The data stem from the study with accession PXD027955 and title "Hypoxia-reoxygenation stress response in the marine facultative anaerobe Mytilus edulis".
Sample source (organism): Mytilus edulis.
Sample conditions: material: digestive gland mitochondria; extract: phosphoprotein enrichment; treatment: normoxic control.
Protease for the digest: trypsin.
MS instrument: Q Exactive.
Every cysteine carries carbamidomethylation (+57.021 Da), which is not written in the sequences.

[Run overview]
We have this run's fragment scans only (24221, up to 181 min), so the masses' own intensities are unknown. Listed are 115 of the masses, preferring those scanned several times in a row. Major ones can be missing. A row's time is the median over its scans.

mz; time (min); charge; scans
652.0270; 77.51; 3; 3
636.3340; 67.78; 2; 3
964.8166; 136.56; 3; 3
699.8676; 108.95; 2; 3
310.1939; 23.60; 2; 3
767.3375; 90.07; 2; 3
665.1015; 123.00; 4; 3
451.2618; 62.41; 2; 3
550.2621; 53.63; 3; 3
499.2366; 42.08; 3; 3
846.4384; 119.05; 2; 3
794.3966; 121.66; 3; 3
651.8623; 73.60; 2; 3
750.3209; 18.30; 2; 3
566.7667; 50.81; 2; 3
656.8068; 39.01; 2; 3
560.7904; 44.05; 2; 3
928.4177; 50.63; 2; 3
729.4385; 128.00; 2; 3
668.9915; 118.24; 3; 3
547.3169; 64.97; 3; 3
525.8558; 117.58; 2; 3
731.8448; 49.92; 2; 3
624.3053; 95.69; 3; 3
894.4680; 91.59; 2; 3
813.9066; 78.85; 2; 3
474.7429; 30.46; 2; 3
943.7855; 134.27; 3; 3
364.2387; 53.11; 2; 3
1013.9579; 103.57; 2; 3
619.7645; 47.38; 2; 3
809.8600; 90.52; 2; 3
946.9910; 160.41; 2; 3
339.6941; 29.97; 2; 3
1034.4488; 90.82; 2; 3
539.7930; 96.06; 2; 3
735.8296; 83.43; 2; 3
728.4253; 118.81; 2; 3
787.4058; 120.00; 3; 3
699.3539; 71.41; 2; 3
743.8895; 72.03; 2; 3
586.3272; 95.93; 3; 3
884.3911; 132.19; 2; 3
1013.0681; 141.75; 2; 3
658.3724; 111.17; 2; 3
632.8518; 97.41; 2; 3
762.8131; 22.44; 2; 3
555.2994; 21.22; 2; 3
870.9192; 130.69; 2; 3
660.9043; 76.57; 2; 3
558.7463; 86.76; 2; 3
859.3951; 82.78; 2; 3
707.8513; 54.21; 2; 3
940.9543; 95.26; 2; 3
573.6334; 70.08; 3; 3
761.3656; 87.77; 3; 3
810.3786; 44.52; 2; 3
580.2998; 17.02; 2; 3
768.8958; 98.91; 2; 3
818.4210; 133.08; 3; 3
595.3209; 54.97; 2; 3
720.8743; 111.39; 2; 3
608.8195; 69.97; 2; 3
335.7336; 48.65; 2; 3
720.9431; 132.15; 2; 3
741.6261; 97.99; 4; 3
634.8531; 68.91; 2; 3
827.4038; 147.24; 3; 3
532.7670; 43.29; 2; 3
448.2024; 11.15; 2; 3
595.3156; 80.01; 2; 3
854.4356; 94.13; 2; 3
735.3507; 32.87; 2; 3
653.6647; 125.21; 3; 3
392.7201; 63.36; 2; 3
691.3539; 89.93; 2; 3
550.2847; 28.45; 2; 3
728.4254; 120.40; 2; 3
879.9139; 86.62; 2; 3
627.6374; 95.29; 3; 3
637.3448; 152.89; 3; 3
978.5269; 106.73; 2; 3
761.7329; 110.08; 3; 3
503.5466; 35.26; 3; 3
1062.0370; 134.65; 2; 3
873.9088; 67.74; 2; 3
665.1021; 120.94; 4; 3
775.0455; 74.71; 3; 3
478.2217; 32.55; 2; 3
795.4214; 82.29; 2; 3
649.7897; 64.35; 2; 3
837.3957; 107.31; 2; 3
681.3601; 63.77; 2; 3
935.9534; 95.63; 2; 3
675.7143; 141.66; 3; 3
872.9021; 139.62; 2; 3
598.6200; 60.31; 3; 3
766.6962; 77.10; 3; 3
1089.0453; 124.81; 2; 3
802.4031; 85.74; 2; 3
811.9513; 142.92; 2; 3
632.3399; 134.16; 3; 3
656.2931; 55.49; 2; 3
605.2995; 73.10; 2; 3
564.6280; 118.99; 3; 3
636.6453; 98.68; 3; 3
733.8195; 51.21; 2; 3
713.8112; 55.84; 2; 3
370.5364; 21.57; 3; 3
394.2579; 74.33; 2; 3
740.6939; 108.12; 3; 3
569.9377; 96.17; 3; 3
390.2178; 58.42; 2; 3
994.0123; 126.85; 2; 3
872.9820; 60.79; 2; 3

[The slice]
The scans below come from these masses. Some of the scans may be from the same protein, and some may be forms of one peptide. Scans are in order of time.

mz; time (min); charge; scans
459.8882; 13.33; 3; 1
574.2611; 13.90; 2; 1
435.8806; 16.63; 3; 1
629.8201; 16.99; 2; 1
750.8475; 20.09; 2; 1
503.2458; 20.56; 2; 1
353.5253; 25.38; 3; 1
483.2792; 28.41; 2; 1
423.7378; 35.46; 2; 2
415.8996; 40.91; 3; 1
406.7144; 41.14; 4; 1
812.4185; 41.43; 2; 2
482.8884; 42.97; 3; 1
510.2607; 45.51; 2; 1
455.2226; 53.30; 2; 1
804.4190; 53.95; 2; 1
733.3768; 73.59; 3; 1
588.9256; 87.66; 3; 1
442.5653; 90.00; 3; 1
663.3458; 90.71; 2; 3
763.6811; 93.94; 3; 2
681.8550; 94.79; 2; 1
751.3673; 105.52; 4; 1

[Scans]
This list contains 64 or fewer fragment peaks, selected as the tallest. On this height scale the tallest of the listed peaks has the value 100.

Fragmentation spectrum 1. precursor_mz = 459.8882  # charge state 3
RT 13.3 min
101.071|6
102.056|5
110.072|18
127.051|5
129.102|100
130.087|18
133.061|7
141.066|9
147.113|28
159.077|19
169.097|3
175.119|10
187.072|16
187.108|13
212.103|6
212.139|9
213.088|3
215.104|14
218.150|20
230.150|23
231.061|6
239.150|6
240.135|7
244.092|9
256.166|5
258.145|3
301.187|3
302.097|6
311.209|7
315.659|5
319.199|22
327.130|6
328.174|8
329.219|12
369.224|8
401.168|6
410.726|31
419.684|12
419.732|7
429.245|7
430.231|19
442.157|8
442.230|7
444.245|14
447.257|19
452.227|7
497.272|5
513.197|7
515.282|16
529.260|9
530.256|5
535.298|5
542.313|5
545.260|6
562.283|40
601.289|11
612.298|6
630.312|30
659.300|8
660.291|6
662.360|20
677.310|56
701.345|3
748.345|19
Suggested sequence: TKVDADAN(deam)DQTAK
Match probability: 0.99
Close rivals: none close
Peak annotations:
101.07	immonium Q
129.10	y(1)-18
130.09	y(1)-17
147.11	y(1)
159.08	internal-DA-28
187.07	internal-DA
187.11	internal-VD-28
212.14	b(2)-18
215.10	internal-VD
218.15	y(2)
230.15	b(2)
231.06	internal-N(deam)D
244.09	internal-DQ
258.15	b(5)^2
301.19	y(3)-18
302.10	internal-DAD
311.21	b(3)-18
315.66	b(6)^2
319.20	y(3)
329.22	b(3)
401.17	internal-VDAD
429.25	y(4)-18
430.23	y(4)-17
444.25	b(4)
447.26	y(4)
497.27	b(5)-18
515.28	b(5)
545.26	y(5)-17
562.28	y(5)
612.30	b(6)-18
630.31	b(6)
659.30	y(6)-18
660.29	y(6)-17
677.31	y(6)
701.35	b(7)
748.35	y(7)

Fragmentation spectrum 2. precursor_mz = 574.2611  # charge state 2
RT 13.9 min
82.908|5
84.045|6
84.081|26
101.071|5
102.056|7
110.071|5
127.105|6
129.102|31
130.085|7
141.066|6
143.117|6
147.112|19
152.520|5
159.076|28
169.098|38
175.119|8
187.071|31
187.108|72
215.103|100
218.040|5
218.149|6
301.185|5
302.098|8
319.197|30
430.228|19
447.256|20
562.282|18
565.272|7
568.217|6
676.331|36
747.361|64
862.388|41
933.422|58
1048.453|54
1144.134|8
Compared with scan 1, this peptide measures about 230.14 Da lighter. Shared peaks include scan 1's y(1), y(2), y(3), y(4) and y(5).
Suggested sequence: VDADANDQTAK
Match probability: 0.90
Close rivals: none close
Peak annotations:
84.05	immonium Q-17
84.08	immonium K-17
101.07	immonium Q
129.10	y(1)-18
130.09	y(1)-17
147.11	y(1)
159.08	internal-DA-28
187.07	internal-DA
187.11	a(2)
215.10	b(2)
218.15	y(2)
301.19	y(3)-18
302.10	internal-DAD
319.20	y(3)
430.23	y(4)-17
447.26	y(4)
562.28	y(5)
676.33	y(6)
747.36	y(7)
862.39	y(8)
933.42	y(9)
1048.45	y(10)

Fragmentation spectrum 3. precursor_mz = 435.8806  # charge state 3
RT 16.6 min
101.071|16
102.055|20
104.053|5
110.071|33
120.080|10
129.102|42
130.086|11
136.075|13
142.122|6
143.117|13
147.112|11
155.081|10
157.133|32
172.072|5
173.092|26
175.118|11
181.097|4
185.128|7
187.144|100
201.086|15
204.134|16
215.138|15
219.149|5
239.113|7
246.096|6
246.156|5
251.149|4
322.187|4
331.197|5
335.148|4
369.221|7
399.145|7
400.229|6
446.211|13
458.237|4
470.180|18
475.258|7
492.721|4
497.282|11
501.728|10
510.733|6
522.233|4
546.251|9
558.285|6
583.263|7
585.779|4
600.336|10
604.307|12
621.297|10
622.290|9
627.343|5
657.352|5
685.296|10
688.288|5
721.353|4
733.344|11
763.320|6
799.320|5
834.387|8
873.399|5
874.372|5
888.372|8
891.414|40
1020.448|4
Suggested sequence: TLAEGTEERDGK
Match probability: 0.99
Close rivals: none close
Peak annotations:
102.06	immonium E
129.10	y(1)-18
130.09	y(1)-17
147.11	y(1)
187.14	a(2)
204.13	y(2)
215.14	b(2)
446.21	y(8)^2
458.24	y(4)-17
475.26	y(4)
501.73	y(9)-18^2
510.73	y(9)^2
546.25	y(10)^2
604.31	y(5)
733.34	y(6)
834.39	y(7)
873.40	y(8)-18
891.41	y(8)
1020.45	y(9)

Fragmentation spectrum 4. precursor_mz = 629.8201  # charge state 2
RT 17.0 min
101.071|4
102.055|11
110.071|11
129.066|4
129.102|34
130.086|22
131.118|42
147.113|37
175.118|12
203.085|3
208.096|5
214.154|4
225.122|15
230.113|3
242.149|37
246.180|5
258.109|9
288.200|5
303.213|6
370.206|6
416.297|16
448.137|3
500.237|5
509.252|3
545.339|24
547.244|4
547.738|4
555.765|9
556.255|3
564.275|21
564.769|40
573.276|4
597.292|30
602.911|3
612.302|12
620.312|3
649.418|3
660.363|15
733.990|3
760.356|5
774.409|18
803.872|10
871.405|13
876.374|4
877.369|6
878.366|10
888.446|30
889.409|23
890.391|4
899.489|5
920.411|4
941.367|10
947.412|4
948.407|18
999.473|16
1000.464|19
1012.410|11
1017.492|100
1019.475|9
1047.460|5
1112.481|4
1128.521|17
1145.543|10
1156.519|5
Suggested sequence: IQENNDELRK
Match probability: 0.99
Close rivals: none close
Peak annotations:
101.07	immonium Q
102.06	immonium E
129.10	y(1)-18
130.09	y(1)-17
147.11	y(1)
214.15	a(2)
225.12	b(2)-17
230.11	internal-QE-28
242.15	b(2)
258.11	internal-QE
303.21	y(2)
416.30	y(3)
500.24	y(8)-18^2
509.25	y(8)^2
545.34	y(4)
564.28	y(9)-18^2
564.77	y(9)-17^2
573.28	y(9)^2
660.36	y(5)
774.41	y(6)
888.45	y(7)
999.47	y(8)-18
1000.46	y(8)-17
1017.49	y(8)
1128.52	y(9)-17
1145.54	y(9)

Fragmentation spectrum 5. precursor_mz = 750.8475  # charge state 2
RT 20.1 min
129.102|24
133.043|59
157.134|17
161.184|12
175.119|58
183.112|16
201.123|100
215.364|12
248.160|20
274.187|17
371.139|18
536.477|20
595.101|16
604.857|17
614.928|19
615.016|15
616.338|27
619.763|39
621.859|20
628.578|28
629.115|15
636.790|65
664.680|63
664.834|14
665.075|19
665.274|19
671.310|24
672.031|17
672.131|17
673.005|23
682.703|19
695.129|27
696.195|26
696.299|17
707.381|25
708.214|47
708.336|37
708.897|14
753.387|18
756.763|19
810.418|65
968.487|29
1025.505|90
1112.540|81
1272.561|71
Suggested sequence: EVCSGGTGHNEVVR
Match probability: 0.99
Close rivals: none close
Peak annotations:
133.04	immonium C(cam)
175.12	y(1)
201.12	a(2)
274.19	y(2)
371.14	b(3)-18
616.34	y(5)
636.79	y(12)^2
753.39	y(6)
810.42	y(7)
968.49	y(9)
1025.51	y(10)
1112.54	y(11)
1272.56	y(12)

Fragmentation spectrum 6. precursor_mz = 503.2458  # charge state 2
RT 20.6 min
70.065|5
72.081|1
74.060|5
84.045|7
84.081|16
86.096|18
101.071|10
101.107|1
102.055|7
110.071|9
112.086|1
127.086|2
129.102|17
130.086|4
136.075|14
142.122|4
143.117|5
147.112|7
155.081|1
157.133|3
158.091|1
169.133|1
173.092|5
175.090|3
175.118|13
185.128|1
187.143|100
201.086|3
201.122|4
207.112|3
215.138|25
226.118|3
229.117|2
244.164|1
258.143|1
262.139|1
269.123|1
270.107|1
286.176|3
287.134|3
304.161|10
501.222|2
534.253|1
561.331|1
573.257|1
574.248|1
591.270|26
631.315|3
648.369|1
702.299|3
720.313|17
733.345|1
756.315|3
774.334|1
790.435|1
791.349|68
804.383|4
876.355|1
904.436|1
Compared with scan 3, the neutral mass is about 300.14 Da lighter. Recurring here: scan 3's b(2). Shifted by that mass: that scan's y(4) to 175.12 (y(1) here), y(5) to 304.16 (y(2) here), y(7) to 534.25 (y(4) here), y(8) to 591.27 (y(5) here), y(9) to 720.31 (y(6) here).
Suggested sequence: TLAEGTEER
Match probability: 0.99
Close rivals: none close
Peak annotations:
74.06	a(1)
84.05	immonium E-18
86.10	immonium L/I
102.06	immonium E
112.09	immonium R-17
157.13	internal-LA-28
158.09	y(1)-17
173.09	internal-AE-28
175.12	y(1)
185.13	internal-LA
187.14	a(2)
201.09	internal-AE
215.14	b(2)
286.18	b(3)
287.13	y(2)-17
304.16	y(2)
534.25	y(4)
573.26	y(5)-18
574.25	y(5)-17
591.27	y(5)
702.30	y(6)-18
720.31	y(6)
791.35	y(7)
904.44	y(8)

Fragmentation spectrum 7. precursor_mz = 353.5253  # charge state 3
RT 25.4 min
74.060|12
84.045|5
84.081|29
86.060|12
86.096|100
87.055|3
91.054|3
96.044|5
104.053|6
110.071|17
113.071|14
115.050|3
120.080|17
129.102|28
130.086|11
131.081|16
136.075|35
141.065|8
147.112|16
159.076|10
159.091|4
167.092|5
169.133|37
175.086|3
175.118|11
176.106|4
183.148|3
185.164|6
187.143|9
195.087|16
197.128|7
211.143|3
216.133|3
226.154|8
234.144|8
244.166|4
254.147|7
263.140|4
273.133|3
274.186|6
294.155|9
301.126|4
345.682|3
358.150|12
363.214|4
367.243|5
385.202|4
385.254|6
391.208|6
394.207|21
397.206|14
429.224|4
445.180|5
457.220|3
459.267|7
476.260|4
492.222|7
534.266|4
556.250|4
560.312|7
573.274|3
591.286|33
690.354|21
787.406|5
Suggested sequence: GTLPVGHYSK
Match probability: 0.99
Close rivals: none close
Peak annotations:
74.06	y(1)^2
84.08	immonium K-17
86.10	immonium L/I
110.07	immonium H
129.10	y(1)-18
130.09	y(1)-17
131.08	a(2)
136.08	immonium Y
141.07	b(2)-18
147.11	y(1)
159.08	b(2)
167.09	internal-GH-28
169.13	internal-PV-28
183.15	internal-LP-28
195.09	internal-GH
197.13	internal-PV
211.14	internal-LP
216.13	y(2)-18
234.14	y(2)
244.17	a(3)
254.15	b(3)-18
263.14	y(7)^3
273.13	internal-HY-28
294.16	internal-VGH
301.13	internal-HY
345.68	y(6)^2
358.15	internal-GHY
385.20	y(7)-18^2
391.21	internal-PVGH
394.21	y(7)^2
397.21	y(3)
445.18	internal-GHYS
457.22	internal-VGHY
534.27	y(4)
573.27	y(5)-18
591.29	y(5)
690.35	y(6)
787.41	y(7)

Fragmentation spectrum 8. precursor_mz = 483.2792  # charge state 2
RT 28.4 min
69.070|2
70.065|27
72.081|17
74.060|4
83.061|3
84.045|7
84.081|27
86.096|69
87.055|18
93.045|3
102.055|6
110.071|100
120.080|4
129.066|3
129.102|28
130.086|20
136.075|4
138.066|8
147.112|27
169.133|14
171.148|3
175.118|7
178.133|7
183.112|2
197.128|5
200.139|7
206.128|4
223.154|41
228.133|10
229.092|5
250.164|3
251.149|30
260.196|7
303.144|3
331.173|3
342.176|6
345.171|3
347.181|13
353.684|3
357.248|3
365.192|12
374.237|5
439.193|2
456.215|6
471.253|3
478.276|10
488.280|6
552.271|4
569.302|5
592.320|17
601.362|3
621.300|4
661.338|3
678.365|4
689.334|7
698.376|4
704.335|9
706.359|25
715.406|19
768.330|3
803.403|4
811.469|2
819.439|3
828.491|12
Suggested sequence: HLNLNNIK
Match probability: 0.99
Close rivals: none close
Peak annotations:
84.08	immonium K-17
86.10	immonium L/I
87.06	immonium N
110.07	immonium H
129.10	y(1)-18
130.09	y(1)-17
147.11	y(1)
200.14	internal-LN-28
223.15	a(2)
228.13	internal-LN
229.09	internal-NN
251.15	b(2)
260.20	y(2)
342.18	internal-NLN
345.17	b(6)-17^2
347.18	b(3)-18
353.68	b(6)^2
365.19	b(3)
374.24	y(3)
456.22	internal-NLNN
471.25	y(4)-17
478.28	b(4)
488.28	y(4)
592.32	b(5)
601.36	y(5)
678.37	a(6)
689.33	b(6)-17
698.38	y(6)-17
706.36	b(6)
715.41	y(6)
811.47	y(7)-17
819.44	b(7)
828.49	y(7)

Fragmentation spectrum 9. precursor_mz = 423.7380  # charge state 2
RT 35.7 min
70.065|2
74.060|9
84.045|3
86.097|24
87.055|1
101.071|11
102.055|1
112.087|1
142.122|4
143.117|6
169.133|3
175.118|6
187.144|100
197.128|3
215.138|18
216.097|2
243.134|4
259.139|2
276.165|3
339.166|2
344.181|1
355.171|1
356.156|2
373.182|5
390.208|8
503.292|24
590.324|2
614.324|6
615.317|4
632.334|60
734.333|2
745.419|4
Suggested sequence: TLEINTR
Match probability: 0.99
Close rivals: none close
Peak annotations:
74.06	a(1)
84.05	immonium E-18
86.10	immonium L/I
87.06	immonium N
102.06	immonium E
112.09	immonium R-17
175.12	y(1)
187.14	a(2)
197.13	b(2)-18
215.14	b(2)
216.10	internal-NT
243.13	internal-LE
259.14	y(2)-17
276.17	y(2)
344.18	b(3)
373.18	y(3)-17
390.21	y(3)
503.29	y(4)
614.32	y(5)-18
632.33	y(5)
745.42	y(6)

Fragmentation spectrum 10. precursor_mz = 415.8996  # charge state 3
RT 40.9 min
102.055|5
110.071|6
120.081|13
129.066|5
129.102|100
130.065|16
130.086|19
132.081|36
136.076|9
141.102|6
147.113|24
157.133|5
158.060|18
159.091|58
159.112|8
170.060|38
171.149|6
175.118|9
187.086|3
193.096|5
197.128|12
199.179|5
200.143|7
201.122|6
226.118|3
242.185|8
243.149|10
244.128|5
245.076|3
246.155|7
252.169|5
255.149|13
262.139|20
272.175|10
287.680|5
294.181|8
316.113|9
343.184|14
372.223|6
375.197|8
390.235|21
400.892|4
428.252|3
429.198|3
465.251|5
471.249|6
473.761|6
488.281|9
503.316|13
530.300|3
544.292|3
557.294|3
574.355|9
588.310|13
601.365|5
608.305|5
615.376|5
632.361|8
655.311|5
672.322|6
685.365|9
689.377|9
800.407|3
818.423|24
Suggested sequence: WLKEDALKDK
Match probability: 0.99
Close rivals: none close
Peak annotations:
102.06	immonium E
129.10	y(1)-18
130.09	y(1)-17
147.11	y(1)
159.09	immonium W
244.13	y(2)-18
262.14	y(2)
272.18	a(2)
287.68	y(5)^2
316.11	internal-EDA
372.22	y(3)-18
390.24	y(3)
428.25	internal-DALK
429.20	internal-EDAL
465.25	y(8)-17^2
473.76	y(8)^2
503.32	y(4)
530.30	y(9)^2
574.36	y(5)
655.31	b(5)-17
672.32	b(5)
689.38	y(6)
800.41	y(7)-18
818.42	y(7)

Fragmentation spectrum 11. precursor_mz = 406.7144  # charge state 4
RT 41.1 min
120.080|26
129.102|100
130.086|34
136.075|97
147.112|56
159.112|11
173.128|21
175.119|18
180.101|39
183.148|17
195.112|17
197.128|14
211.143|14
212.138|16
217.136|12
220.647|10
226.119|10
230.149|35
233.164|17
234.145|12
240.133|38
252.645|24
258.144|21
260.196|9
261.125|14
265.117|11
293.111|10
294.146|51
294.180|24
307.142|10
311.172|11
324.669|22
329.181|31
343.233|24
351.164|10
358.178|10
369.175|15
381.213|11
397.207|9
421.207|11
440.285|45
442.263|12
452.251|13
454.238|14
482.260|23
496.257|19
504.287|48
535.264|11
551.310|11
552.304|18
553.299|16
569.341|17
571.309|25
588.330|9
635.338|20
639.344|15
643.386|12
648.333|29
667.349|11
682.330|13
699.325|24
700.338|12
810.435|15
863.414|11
Suggested sequence: KEALEKEYEPLM(ox)K
Match probability: 0.99
Close rivals: none close
Peak annotations:
129.10	y(1)-18
130.09	y(1)-17
136.08	immonium Y
147.11	y(1)
183.15	internal-PL-28
211.14	internal-PL
220.65	y(4)-64^2
230.15	a(2)
240.13	b(2)-18
252.65	y(4)^2
258.14	b(2)
261.13	internal-LM(ox)
265.12	internal-EY-28
293.11	internal-EY
294.15	y(2)
311.17	b(3)-18
324.67	y(10)^4
329.18	b(3)
343.23	y(3)-64
358.18	internal-PLM(ox)
421.21	internal-KEY
440.29	y(4)-64
442.26	b(4)
496.26	b(8)^2
504.29	y(4)
553.30	b(5)-18
571.31	b(5)
648.33	y(10)^2
810.44	b(7)-18

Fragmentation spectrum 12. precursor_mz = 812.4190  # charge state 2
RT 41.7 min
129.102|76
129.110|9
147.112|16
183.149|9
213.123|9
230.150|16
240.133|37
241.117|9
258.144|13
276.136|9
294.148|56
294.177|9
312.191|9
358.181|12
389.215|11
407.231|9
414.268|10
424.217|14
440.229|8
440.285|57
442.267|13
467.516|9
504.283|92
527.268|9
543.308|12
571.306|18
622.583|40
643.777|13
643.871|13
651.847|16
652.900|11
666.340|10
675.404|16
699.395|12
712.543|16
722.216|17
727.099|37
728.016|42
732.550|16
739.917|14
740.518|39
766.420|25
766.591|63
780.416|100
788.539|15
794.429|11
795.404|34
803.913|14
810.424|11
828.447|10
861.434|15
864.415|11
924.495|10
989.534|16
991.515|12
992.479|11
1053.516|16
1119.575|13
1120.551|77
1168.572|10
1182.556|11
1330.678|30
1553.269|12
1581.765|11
The same neutral mass as scan 11, at another charge. Shared peaks include scan 11's b(2), b(4), b(5), y(1), y(2) and y(4).
Suggested sequence: KEALEKEYEPLM(ox)K
Match probability: 0.99
Close rivals: none close
Peak annotations:
129.10	y(1)-18
147.11	y(1)
230.15	a(2)
240.13	b(2)-18
241.12	b(2)-17
258.14	b(2)
276.14	y(2)-18
294.15	y(2)
358.18	internal-PLM(ox)
407.23	y(3)
414.27	a(4)
440.29	y(4)-64
442.27	b(4)
504.28	y(4)
527.27	y(8)^2
543.31	a(5)
571.31	b(5)
699.40	b(6)
780.42	p-64^2
803.91	p-17^2
810.42	b(7)-18
828.45	b(7)
861.43	y(7)-64
989.53	y(8)-64
991.52	b(8)
1053.52	y(8)
1120.55	b(9)
1182.56	y(9)
1330.68	b(11)

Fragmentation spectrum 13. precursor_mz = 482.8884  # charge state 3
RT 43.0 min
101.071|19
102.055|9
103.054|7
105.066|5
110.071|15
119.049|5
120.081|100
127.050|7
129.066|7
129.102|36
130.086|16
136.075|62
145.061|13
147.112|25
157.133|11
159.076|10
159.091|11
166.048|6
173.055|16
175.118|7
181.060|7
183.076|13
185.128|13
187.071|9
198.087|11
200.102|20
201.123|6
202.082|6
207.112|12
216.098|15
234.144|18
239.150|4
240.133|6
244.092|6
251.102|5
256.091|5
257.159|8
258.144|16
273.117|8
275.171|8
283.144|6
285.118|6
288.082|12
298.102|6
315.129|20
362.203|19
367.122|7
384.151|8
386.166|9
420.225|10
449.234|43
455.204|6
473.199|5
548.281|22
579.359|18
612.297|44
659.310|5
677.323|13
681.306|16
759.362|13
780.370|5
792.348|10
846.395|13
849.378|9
Suggested sequence: AQDASQSFYSSQK
Match probability: 0.99
Close rivals: none close
Peak annotations:
101.07	immonium Q
120.08	immonium F
129.10	y(1)-18
130.09	y(1)-17
136.08	immonium Y
147.11	y(1)
159.08	internal-AS
183.08	b(2)-17
187.07	internal-DA
198.09	internal-SQ-18
200.10	b(2)
216.10	internal-SQ
244.09	internal-QD
251.10	internal-YS
257.16	y(2)-18
258.14	y(2)-17
275.17	y(2)
298.10	b(3)-17
315.13	b(3)
362.20	y(3)
386.17	b(4)
449.23	y(4)
473.20	b(5)
612.30	y(5)
759.36	y(6)
846.40	y(7)

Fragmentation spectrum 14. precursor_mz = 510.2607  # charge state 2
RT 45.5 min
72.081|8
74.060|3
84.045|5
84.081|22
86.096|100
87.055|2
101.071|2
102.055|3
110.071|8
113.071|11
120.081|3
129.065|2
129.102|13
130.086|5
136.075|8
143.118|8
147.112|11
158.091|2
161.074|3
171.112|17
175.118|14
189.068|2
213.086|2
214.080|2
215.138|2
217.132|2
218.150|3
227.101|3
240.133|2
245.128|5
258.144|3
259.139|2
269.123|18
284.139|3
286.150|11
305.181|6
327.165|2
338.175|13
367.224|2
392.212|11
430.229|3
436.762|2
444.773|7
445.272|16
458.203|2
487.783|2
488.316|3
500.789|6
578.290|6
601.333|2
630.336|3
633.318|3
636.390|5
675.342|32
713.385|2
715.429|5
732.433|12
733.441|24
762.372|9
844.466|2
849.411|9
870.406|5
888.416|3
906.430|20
Suggested sequence: LGSSPWSSAK
Match probability: 0.99
Close rivals: none close
Peak annotations:
84.08	immonium K-17
86.10	immonium L/I
129.10	y(1)-18
130.09	y(1)-17
143.12	a(2)
147.11	y(1)
171.11	b(2)
218.15	y(2)
240.13	b(3)-18
258.14	b(3)
284.14	internal-PW
305.18	y(3)
327.17	b(4)-18
338.18	y(6)^2
392.21	y(4)
458.20	internal-SSPW
578.29	y(5)
675.34	y(6)
762.37	y(7)
849.41	y(8)
888.42	y(9)-18
906.43	y(9)

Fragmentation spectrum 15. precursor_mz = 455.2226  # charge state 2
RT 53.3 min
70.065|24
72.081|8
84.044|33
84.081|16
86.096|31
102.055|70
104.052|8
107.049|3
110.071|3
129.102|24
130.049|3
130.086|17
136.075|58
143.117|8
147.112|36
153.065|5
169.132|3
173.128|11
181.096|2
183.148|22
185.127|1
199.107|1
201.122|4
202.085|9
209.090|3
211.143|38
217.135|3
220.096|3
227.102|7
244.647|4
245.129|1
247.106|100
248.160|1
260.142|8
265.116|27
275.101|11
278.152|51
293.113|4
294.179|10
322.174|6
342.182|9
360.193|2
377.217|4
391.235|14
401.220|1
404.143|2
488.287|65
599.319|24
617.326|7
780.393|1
Suggested sequence: EYEPLMK
Match probability: 0.99
Close rivals: none close
Peak annotations:
70.07	immonium P
84.04	immonium E-18
84.08	immonium K-17
86.10	immonium L/I
102.06	a(1)
104.05	immonium M
129.10	y(1)-18
130.09	y(1)-17
136.08	immonium Y
147.11	y(1)
183.15	internal-PL-28
199.11	internal-EP-28
209.09	internal-EP-18
211.14	internal-PL
217.14	internal-LM-28
227.10	internal-EP
244.65	y(4)^2
245.13	internal-LM
260.14	y(2)-18
265.12	a(2)
275.10	b(2)-18
278.15	y(2)
293.11	b(2)
342.18	internal-PLM
391.24	y(3)
404.14	b(3)-18
488.29	y(4)
599.32	y(5)-18
617.33	y(5)
780.39	y(6)

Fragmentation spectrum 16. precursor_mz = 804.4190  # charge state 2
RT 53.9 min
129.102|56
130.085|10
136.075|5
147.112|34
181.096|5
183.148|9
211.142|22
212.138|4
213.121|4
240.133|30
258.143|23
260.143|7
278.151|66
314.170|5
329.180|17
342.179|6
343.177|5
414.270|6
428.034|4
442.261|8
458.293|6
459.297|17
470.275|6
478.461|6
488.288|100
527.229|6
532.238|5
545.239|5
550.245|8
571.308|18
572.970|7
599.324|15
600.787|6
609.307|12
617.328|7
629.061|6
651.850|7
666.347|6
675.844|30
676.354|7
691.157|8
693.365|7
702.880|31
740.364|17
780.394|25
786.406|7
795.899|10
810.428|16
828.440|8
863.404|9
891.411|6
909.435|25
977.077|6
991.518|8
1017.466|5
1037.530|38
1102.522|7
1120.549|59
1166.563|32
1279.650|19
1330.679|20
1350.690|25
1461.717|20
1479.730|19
Relative to scan 12, this peptide measures about 16.00 Da lighter. The peaks in common include that scan's b(2), b(4), b(5), b(7), b(9), b(11) and y(1). Moved by the same mass: scan 12's y(2) to 278.15, y(4) to 488.29, y(8) to 1037.53, y(9) to 1166.56.
Suggested sequence: KEALEKEYEPLMK
Match probability: 0.99
Close rivals: none close
Peak annotations:
129.10	y(1)-18
130.09	y(1)-17
136.08	immonium Y
147.11	y(1)
183.15	internal-PL-28
211.14	internal-PL
240.13	b(2)-18
258.14	b(2)
260.14	y(2)-18
278.15	y(2)
314.17	internal-EAL
329.18	b(3)
414.27	a(4)
442.26	b(4)
470.28	y(4)-18
488.29	y(4)
550.25	internal-EKEY
571.31	b(5)
599.32	y(5)-18
600.79	b(10)-17^2
609.31	b(10)^2
617.33	y(5)
675.84	y(11)^2
740.36	y(12)^2
780.39	y(6)
795.90	p-17^2
810.43	b(7)-18
828.44	b(7)
891.41	y(7)-18
909.44	y(7)
1037.53	y(8)
1102.52	b(9)-18
1120.55	b(9)
1166.56	y(9)
1279.65	y(10)
1330.68	b(11)
1350.69	y(11)
1461.72	b(12)
1479.73	y(12)

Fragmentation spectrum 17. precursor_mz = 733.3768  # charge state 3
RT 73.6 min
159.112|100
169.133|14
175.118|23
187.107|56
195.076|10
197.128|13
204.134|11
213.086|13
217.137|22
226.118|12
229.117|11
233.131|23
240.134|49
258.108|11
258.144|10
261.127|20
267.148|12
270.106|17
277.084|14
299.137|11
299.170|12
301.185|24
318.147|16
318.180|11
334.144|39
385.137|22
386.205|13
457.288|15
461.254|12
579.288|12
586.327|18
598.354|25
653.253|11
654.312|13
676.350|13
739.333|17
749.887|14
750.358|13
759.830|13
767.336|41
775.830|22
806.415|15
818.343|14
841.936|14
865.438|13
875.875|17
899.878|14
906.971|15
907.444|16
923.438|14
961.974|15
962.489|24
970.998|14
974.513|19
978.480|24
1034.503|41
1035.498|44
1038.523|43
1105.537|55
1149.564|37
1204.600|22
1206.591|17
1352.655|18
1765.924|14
Suggested sequence: EKQEAIFFVAGTSREEVEK selected as M+1
Match probability: 0.98
Close rivals: none close
Peak annotations:
240.13	b(2)-18
258.14	b(2)
386.21	b(3)
676.35	y(12)^2
749.89	y(13)^2
806.42	y(14)^2
841.94	y(15)^2
961.97	y(17)-17^2
1034.50	y(9)
1035.50	y(9) M+1
1105.54	y(10)
1204.60	y(11)

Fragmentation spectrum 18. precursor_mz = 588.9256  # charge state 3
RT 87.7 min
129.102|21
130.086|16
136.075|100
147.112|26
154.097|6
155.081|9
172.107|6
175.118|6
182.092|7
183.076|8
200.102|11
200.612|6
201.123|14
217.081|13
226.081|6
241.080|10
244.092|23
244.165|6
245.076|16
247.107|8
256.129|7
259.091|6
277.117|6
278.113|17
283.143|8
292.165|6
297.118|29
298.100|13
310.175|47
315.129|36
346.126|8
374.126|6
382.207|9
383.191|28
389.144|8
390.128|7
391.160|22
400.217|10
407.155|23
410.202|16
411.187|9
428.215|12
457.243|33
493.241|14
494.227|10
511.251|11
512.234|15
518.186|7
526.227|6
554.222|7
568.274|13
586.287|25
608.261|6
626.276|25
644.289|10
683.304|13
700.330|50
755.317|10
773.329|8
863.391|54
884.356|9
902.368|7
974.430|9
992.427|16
Suggested sequence: QADITDEEYNEFYK
Match probability: 0.99
Close rivals: none close
Peak annotations:
129.10	y(1)-18
130.09	y(1)-17
136.08	immonium Y
147.11	y(1)
172.11	a(2)
182.09	b(2)-18
183.08	b(2)-17
200.10	b(2)
217.08	internal-TD
226.08	internal-NE-18
241.08	internal-EE-18
244.09	internal-NE
245.08	internal-DE
259.09	internal-EE
277.12	internal-EF
278.11	internal-YN
292.17	y(2)-18
297.12	b(3)-18
298.10	b(3)-17
310.18	y(2)
315.13	b(3)
346.13	internal-TDE
389.14	internal-EYN-18
391.16	internal-NEF
400.22	a(4)
407.16	internal-EYN
410.20	b(4)-18
411.19	b(4)-17
428.22	b(4)
457.24	y(3)
511.25	b(5)-18
512.23	b(5)-17
554.22	internal-YNEF
568.27	y(4)-18
586.29	y(4)
626.28	b(6)-18
644.29	b(6)
683.30	y(5)-17
700.33	y(5)
755.32	b(7)-18
773.33	b(7)
863.39	y(6)
884.36	b(8)-18
902.37	b(8)
974.43	y(7)-18
992.43	y(7)

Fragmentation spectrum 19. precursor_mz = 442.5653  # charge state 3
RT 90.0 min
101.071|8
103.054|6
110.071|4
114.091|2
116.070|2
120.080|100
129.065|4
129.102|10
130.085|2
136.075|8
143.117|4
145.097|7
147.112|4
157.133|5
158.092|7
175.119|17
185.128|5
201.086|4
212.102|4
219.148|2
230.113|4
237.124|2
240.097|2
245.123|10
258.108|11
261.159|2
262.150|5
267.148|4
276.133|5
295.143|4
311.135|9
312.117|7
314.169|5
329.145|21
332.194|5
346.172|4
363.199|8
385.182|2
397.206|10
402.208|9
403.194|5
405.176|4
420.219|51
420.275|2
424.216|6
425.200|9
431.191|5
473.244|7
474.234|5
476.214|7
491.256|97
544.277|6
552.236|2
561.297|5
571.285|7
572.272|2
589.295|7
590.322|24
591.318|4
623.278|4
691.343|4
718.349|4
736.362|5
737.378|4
Suggested sequence: QEAIFFVAGTSR
Match probability: 0.99
Close rivals: none close
Peak annotations:
101.07	a(1)
120.08	immonium F
129.07	internal-AG
157.13	internal-AI-28
158.09	y(1)-17
175.12	y(1)
185.13	internal-AI
201.09	internal-EA
230.11	a(2)
237.12	y(5)-18^2
240.10	b(2)-18
245.12	y(2)-17
258.11	b(2)
261.16	internal-IF
262.15	y(2)
267.15	internal-FF-28
295.14	internal-FF
311.14	b(3)-18
312.12	b(3)-17
314.17	internal-EAI
329.15	b(3)
332.19	internal-AIF
346.17	y(3)-17
363.20	y(3)
402.21	y(4)-18
403.19	y(4)-17
420.22	y(4)
424.22	b(4)-18
425.20	b(4)-17
473.24	y(5)-18
474.23	y(5)-17
491.26	y(5)
561.30	a(5)
571.29	b(5)-18
572.27	b(5)-17
589.30	b(5)
590.32	y(6)
718.35	b(6)-18
736.36	b(6)

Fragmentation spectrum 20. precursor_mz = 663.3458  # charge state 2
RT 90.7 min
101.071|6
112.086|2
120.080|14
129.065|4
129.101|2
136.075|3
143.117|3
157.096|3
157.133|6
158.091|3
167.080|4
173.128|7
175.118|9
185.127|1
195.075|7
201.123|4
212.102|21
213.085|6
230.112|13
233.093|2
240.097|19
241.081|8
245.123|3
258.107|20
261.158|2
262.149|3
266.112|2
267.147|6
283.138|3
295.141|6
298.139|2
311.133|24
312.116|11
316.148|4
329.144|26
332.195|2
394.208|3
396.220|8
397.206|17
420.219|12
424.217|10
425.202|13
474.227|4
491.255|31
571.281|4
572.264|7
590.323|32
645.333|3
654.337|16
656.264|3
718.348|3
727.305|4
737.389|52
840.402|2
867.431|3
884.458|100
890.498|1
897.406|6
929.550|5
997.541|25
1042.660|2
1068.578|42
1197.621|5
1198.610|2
Same neutral mass as scan 19, in a different charge state. Recurring here: scan 19's b(2), b(3), y(1), y(2), y(4), y(5) and y(6).
Suggested sequence: QEAIFFVAGTSR
Match probability: 0.99
Close rivals: none close
Peak annotations:
101.07	a(1)
112.09	immonium R-17
120.08	immonium F
129.07	internal-AG
157.13	internal-AI-28
158.09	y(1)-17
175.12	y(1)
185.13	internal-AI
230.11	a(2)
240.10	b(2)-18
241.08	b(2)-17
245.12	y(2)-17
258.11	b(2)
261.16	internal-IF
262.15	y(2)
267.15	internal-FF-28
295.14	internal-FF
311.13	b(3)-18
312.12	b(3)-17
329.14	b(3)
332.20	internal-AIF
394.21	internal-FFV
420.22	y(4)
424.22	b(4)-18
425.20	b(4)-17
474.23	y(5)-17
491.26	y(5)
571.28	b(5)-18
572.26	b(5)-17
590.32	y(6)
654.34	p-18^2
718.35	b(6)-18
737.39	y(7)
867.43	y(8)-17
884.46	y(8)
997.54	y(9)
1068.58	y(10)
1197.62	y(11)

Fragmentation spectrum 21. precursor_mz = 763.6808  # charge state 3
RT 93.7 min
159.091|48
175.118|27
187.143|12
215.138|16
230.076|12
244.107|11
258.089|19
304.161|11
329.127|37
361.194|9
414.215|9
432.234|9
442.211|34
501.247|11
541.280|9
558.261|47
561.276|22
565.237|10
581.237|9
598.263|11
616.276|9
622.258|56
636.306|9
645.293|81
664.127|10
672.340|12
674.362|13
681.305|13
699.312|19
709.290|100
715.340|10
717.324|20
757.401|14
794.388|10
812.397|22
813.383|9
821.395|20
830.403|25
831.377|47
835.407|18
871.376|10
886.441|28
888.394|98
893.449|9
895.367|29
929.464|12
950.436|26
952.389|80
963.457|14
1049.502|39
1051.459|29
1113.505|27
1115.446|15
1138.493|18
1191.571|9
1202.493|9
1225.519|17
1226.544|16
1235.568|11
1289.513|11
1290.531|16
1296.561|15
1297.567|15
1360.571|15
Suggested sequence: LTSSPCALVASSYGWSGNM(ox)ER
Match probability: 0.99
Close rivals: none close
Peak annotations:
159.09	immonium W
175.12	y(1)
187.14	a(2)
215.14	b(2)
304.16	y(2)
329.13	internal-PCA
442.21	internal-PCAL
541.28	internal-PCALV
558.26	y(5)-64
565.24	y(4)
622.26	y(5)
645.29	y(6)-64
699.31	b(7)-18
709.29	y(6)
717.32	b(7)
812.40	b(8)-18
830.40	b(8)
888.39	y(8)-64
895.37	y(7)
929.46	b(9)
952.39	y(8)
1051.46	y(9)-64
1115.45	y(9)
1138.49	y(10)-64
1202.49	y(10)
1225.52	y(11)-64
1289.51	y(11)
1296.56	y(12)-64
1297.57	y(12)-64 M+1

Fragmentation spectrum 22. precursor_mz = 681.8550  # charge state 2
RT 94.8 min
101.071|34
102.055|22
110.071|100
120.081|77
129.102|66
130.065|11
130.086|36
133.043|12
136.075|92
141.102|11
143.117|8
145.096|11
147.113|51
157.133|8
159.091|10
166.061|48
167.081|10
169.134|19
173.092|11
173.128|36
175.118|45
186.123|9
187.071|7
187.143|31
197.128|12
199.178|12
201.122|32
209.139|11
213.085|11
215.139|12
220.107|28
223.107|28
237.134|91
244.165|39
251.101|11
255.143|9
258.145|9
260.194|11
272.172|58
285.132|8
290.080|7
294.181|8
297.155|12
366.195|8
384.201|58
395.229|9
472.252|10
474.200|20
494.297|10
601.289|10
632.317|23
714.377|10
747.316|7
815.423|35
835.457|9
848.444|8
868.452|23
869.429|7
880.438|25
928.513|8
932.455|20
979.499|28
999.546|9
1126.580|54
Suggested sequence: VHFVAEGEVTFK
Match probability: 0.99
Close rivals: none close
Peak annotations:
102.06	immonium E
110.07	immonium H
120.08	immonium F
129.10	y(1)-18
130.09	y(1)-17
147.11	y(1)
209.14	a(2)
237.13	b(2)
294.18	y(2)
366.20	b(3)-18
384.20	b(3)
395.23	y(3)
494.30	y(4)
632.32	y(11)^2
880.44	y(8)
979.50	y(9)
1126.58	y(10)

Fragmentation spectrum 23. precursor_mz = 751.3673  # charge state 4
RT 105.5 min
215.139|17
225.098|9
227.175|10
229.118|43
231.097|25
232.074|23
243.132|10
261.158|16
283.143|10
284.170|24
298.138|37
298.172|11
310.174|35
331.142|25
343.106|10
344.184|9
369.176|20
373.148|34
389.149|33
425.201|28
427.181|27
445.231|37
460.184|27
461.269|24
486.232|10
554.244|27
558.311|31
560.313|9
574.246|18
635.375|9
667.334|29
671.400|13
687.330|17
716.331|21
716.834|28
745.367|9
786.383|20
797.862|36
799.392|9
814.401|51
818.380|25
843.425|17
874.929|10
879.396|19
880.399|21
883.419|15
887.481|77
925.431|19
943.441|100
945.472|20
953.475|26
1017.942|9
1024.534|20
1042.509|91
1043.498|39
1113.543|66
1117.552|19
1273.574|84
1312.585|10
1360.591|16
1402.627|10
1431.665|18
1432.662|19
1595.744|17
Suggested sequence: ITTEILPAEEFYYAEDYHQQYLHK selected as M+1
Match probability: 0.90
Close rivals: none close
Peak annotations:
215.14	b(2)
284.17	y(2)
298.17	b(3)-18
445.23	b(4)
558.31	b(5)
560.31	y(4)
671.40	b(6)
716.33	y(11)^2
716.83	y(11)^2 M+1
797.86	y(12)^2
879.40	y(13)^2
1431.67	y(11)
1432.66	y(11) M+1

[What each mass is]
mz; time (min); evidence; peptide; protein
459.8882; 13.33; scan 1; TKVDADAN(deam)DQTAK; HSP90B (A0A8S3SEB5)
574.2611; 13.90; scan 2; VDADANDQTAK; HSP90B (A0A8S3SEB5)
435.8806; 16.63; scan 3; TLAEGTEERDGK; Peptidyl-prolyl cis-trans isomerase (A0A8S3SEX5)
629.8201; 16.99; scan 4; IQENNDELRK; TMOD (A0A8S3QS36)
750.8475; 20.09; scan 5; EVCSGGTGHNEVVR; Mitochondrial peptide methionine sulfoxide reductase (A0A8S3T327)
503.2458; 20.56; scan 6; TLAEGTEER; Peptidyl-prolyl cis-trans isomerase (A0A8S3SEX5)
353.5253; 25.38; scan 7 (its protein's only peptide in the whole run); GTLPVGHYSK; Tetraspanin (A0A8S3QHF3) (rests on one peptide)
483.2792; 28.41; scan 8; HLNLNNIK; TMOD (A0A8S3QS36)
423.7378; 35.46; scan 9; TLEINTR; HSP90B (A0A8S3SEB5)
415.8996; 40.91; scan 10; WLKEDALKDK; HSP90B (A0A8S3SEB5)
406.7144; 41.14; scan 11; KEALEKEYEPLM(ox)K; HSP90B (A0A8S3SEB5)
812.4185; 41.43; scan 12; KEALEKEYEPLM(ox)K; HSP90B (A0A8S3SEB5)
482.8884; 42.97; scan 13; AQDASQSFYSSQK; HSP90B (A0A8S3SEB5)
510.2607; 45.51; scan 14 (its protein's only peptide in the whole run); LGSSPWSSAK; ND5 (rests on one peptide)
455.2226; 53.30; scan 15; EYEPLMK; HSP90B (A0A8S3SEB5)
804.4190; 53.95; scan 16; KEALEKEYEPLMK; HSP90B (A0A8S3SEB5)
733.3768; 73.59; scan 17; EKQEAIFFVAGTSREEVEK selected as M+1; HSP90B (A0A8S3SEB5)
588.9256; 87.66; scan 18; QADITDEEYNEFYK; HSP90B (A0A8S3SEB5)
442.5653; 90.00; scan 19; QEAIFFVAGTSR; HSP90B (A0A8S3SEB5)
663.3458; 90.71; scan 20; QEAIFFVAGTSR; HSP90B (A0A8S3SEB5)
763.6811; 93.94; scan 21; LTSSPCALVASSYGWSGNM(ox)ER; HSP90B (A0A8S3SEB5)
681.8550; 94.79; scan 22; VHFVAEGEVTFK; HSP90B (A0A8S3SEB5)
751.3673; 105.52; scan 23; ITTEILPAEEFYYAEDYHQQYLHK selected as M+1; Mitochondrial peptide methionine sulfoxide reductase (A0A8S3T327)

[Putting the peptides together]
- Scans 1, 2, 9, 10, 11, 12, 13, 15, 16, 17, 18, 19, 20, 21 and 22: 12 peptides of HSP90B (MEDL_30224, A0A8S3SEB5). These scans cover residues 12-25, 38-49, 196-214, 271-293, 303-323, 333-345, 347-353 and 362-374 of its 430 residues.
- Scans 3 and 6: 2 peptides of Peptidyl-prolyl cis-trans isomerase (MEDL_31887, A0A8S3SEX5). These scans cover residues 61-72 of its 208 residues.
- Scans 4 and 8: 2 peptides of TMOD (MEDL_14474, A0A8S3QS36). These scans cover residues 167-174 and 301-310 of its 316 residues.
- Scans 5 and 23: 2 peptides of Mitochondrial peptide methionine sulfoxide reductase (MEDL_38903, A0A8S3T327). These scans cover residues 132-145 and 216-239 of its 269 residues.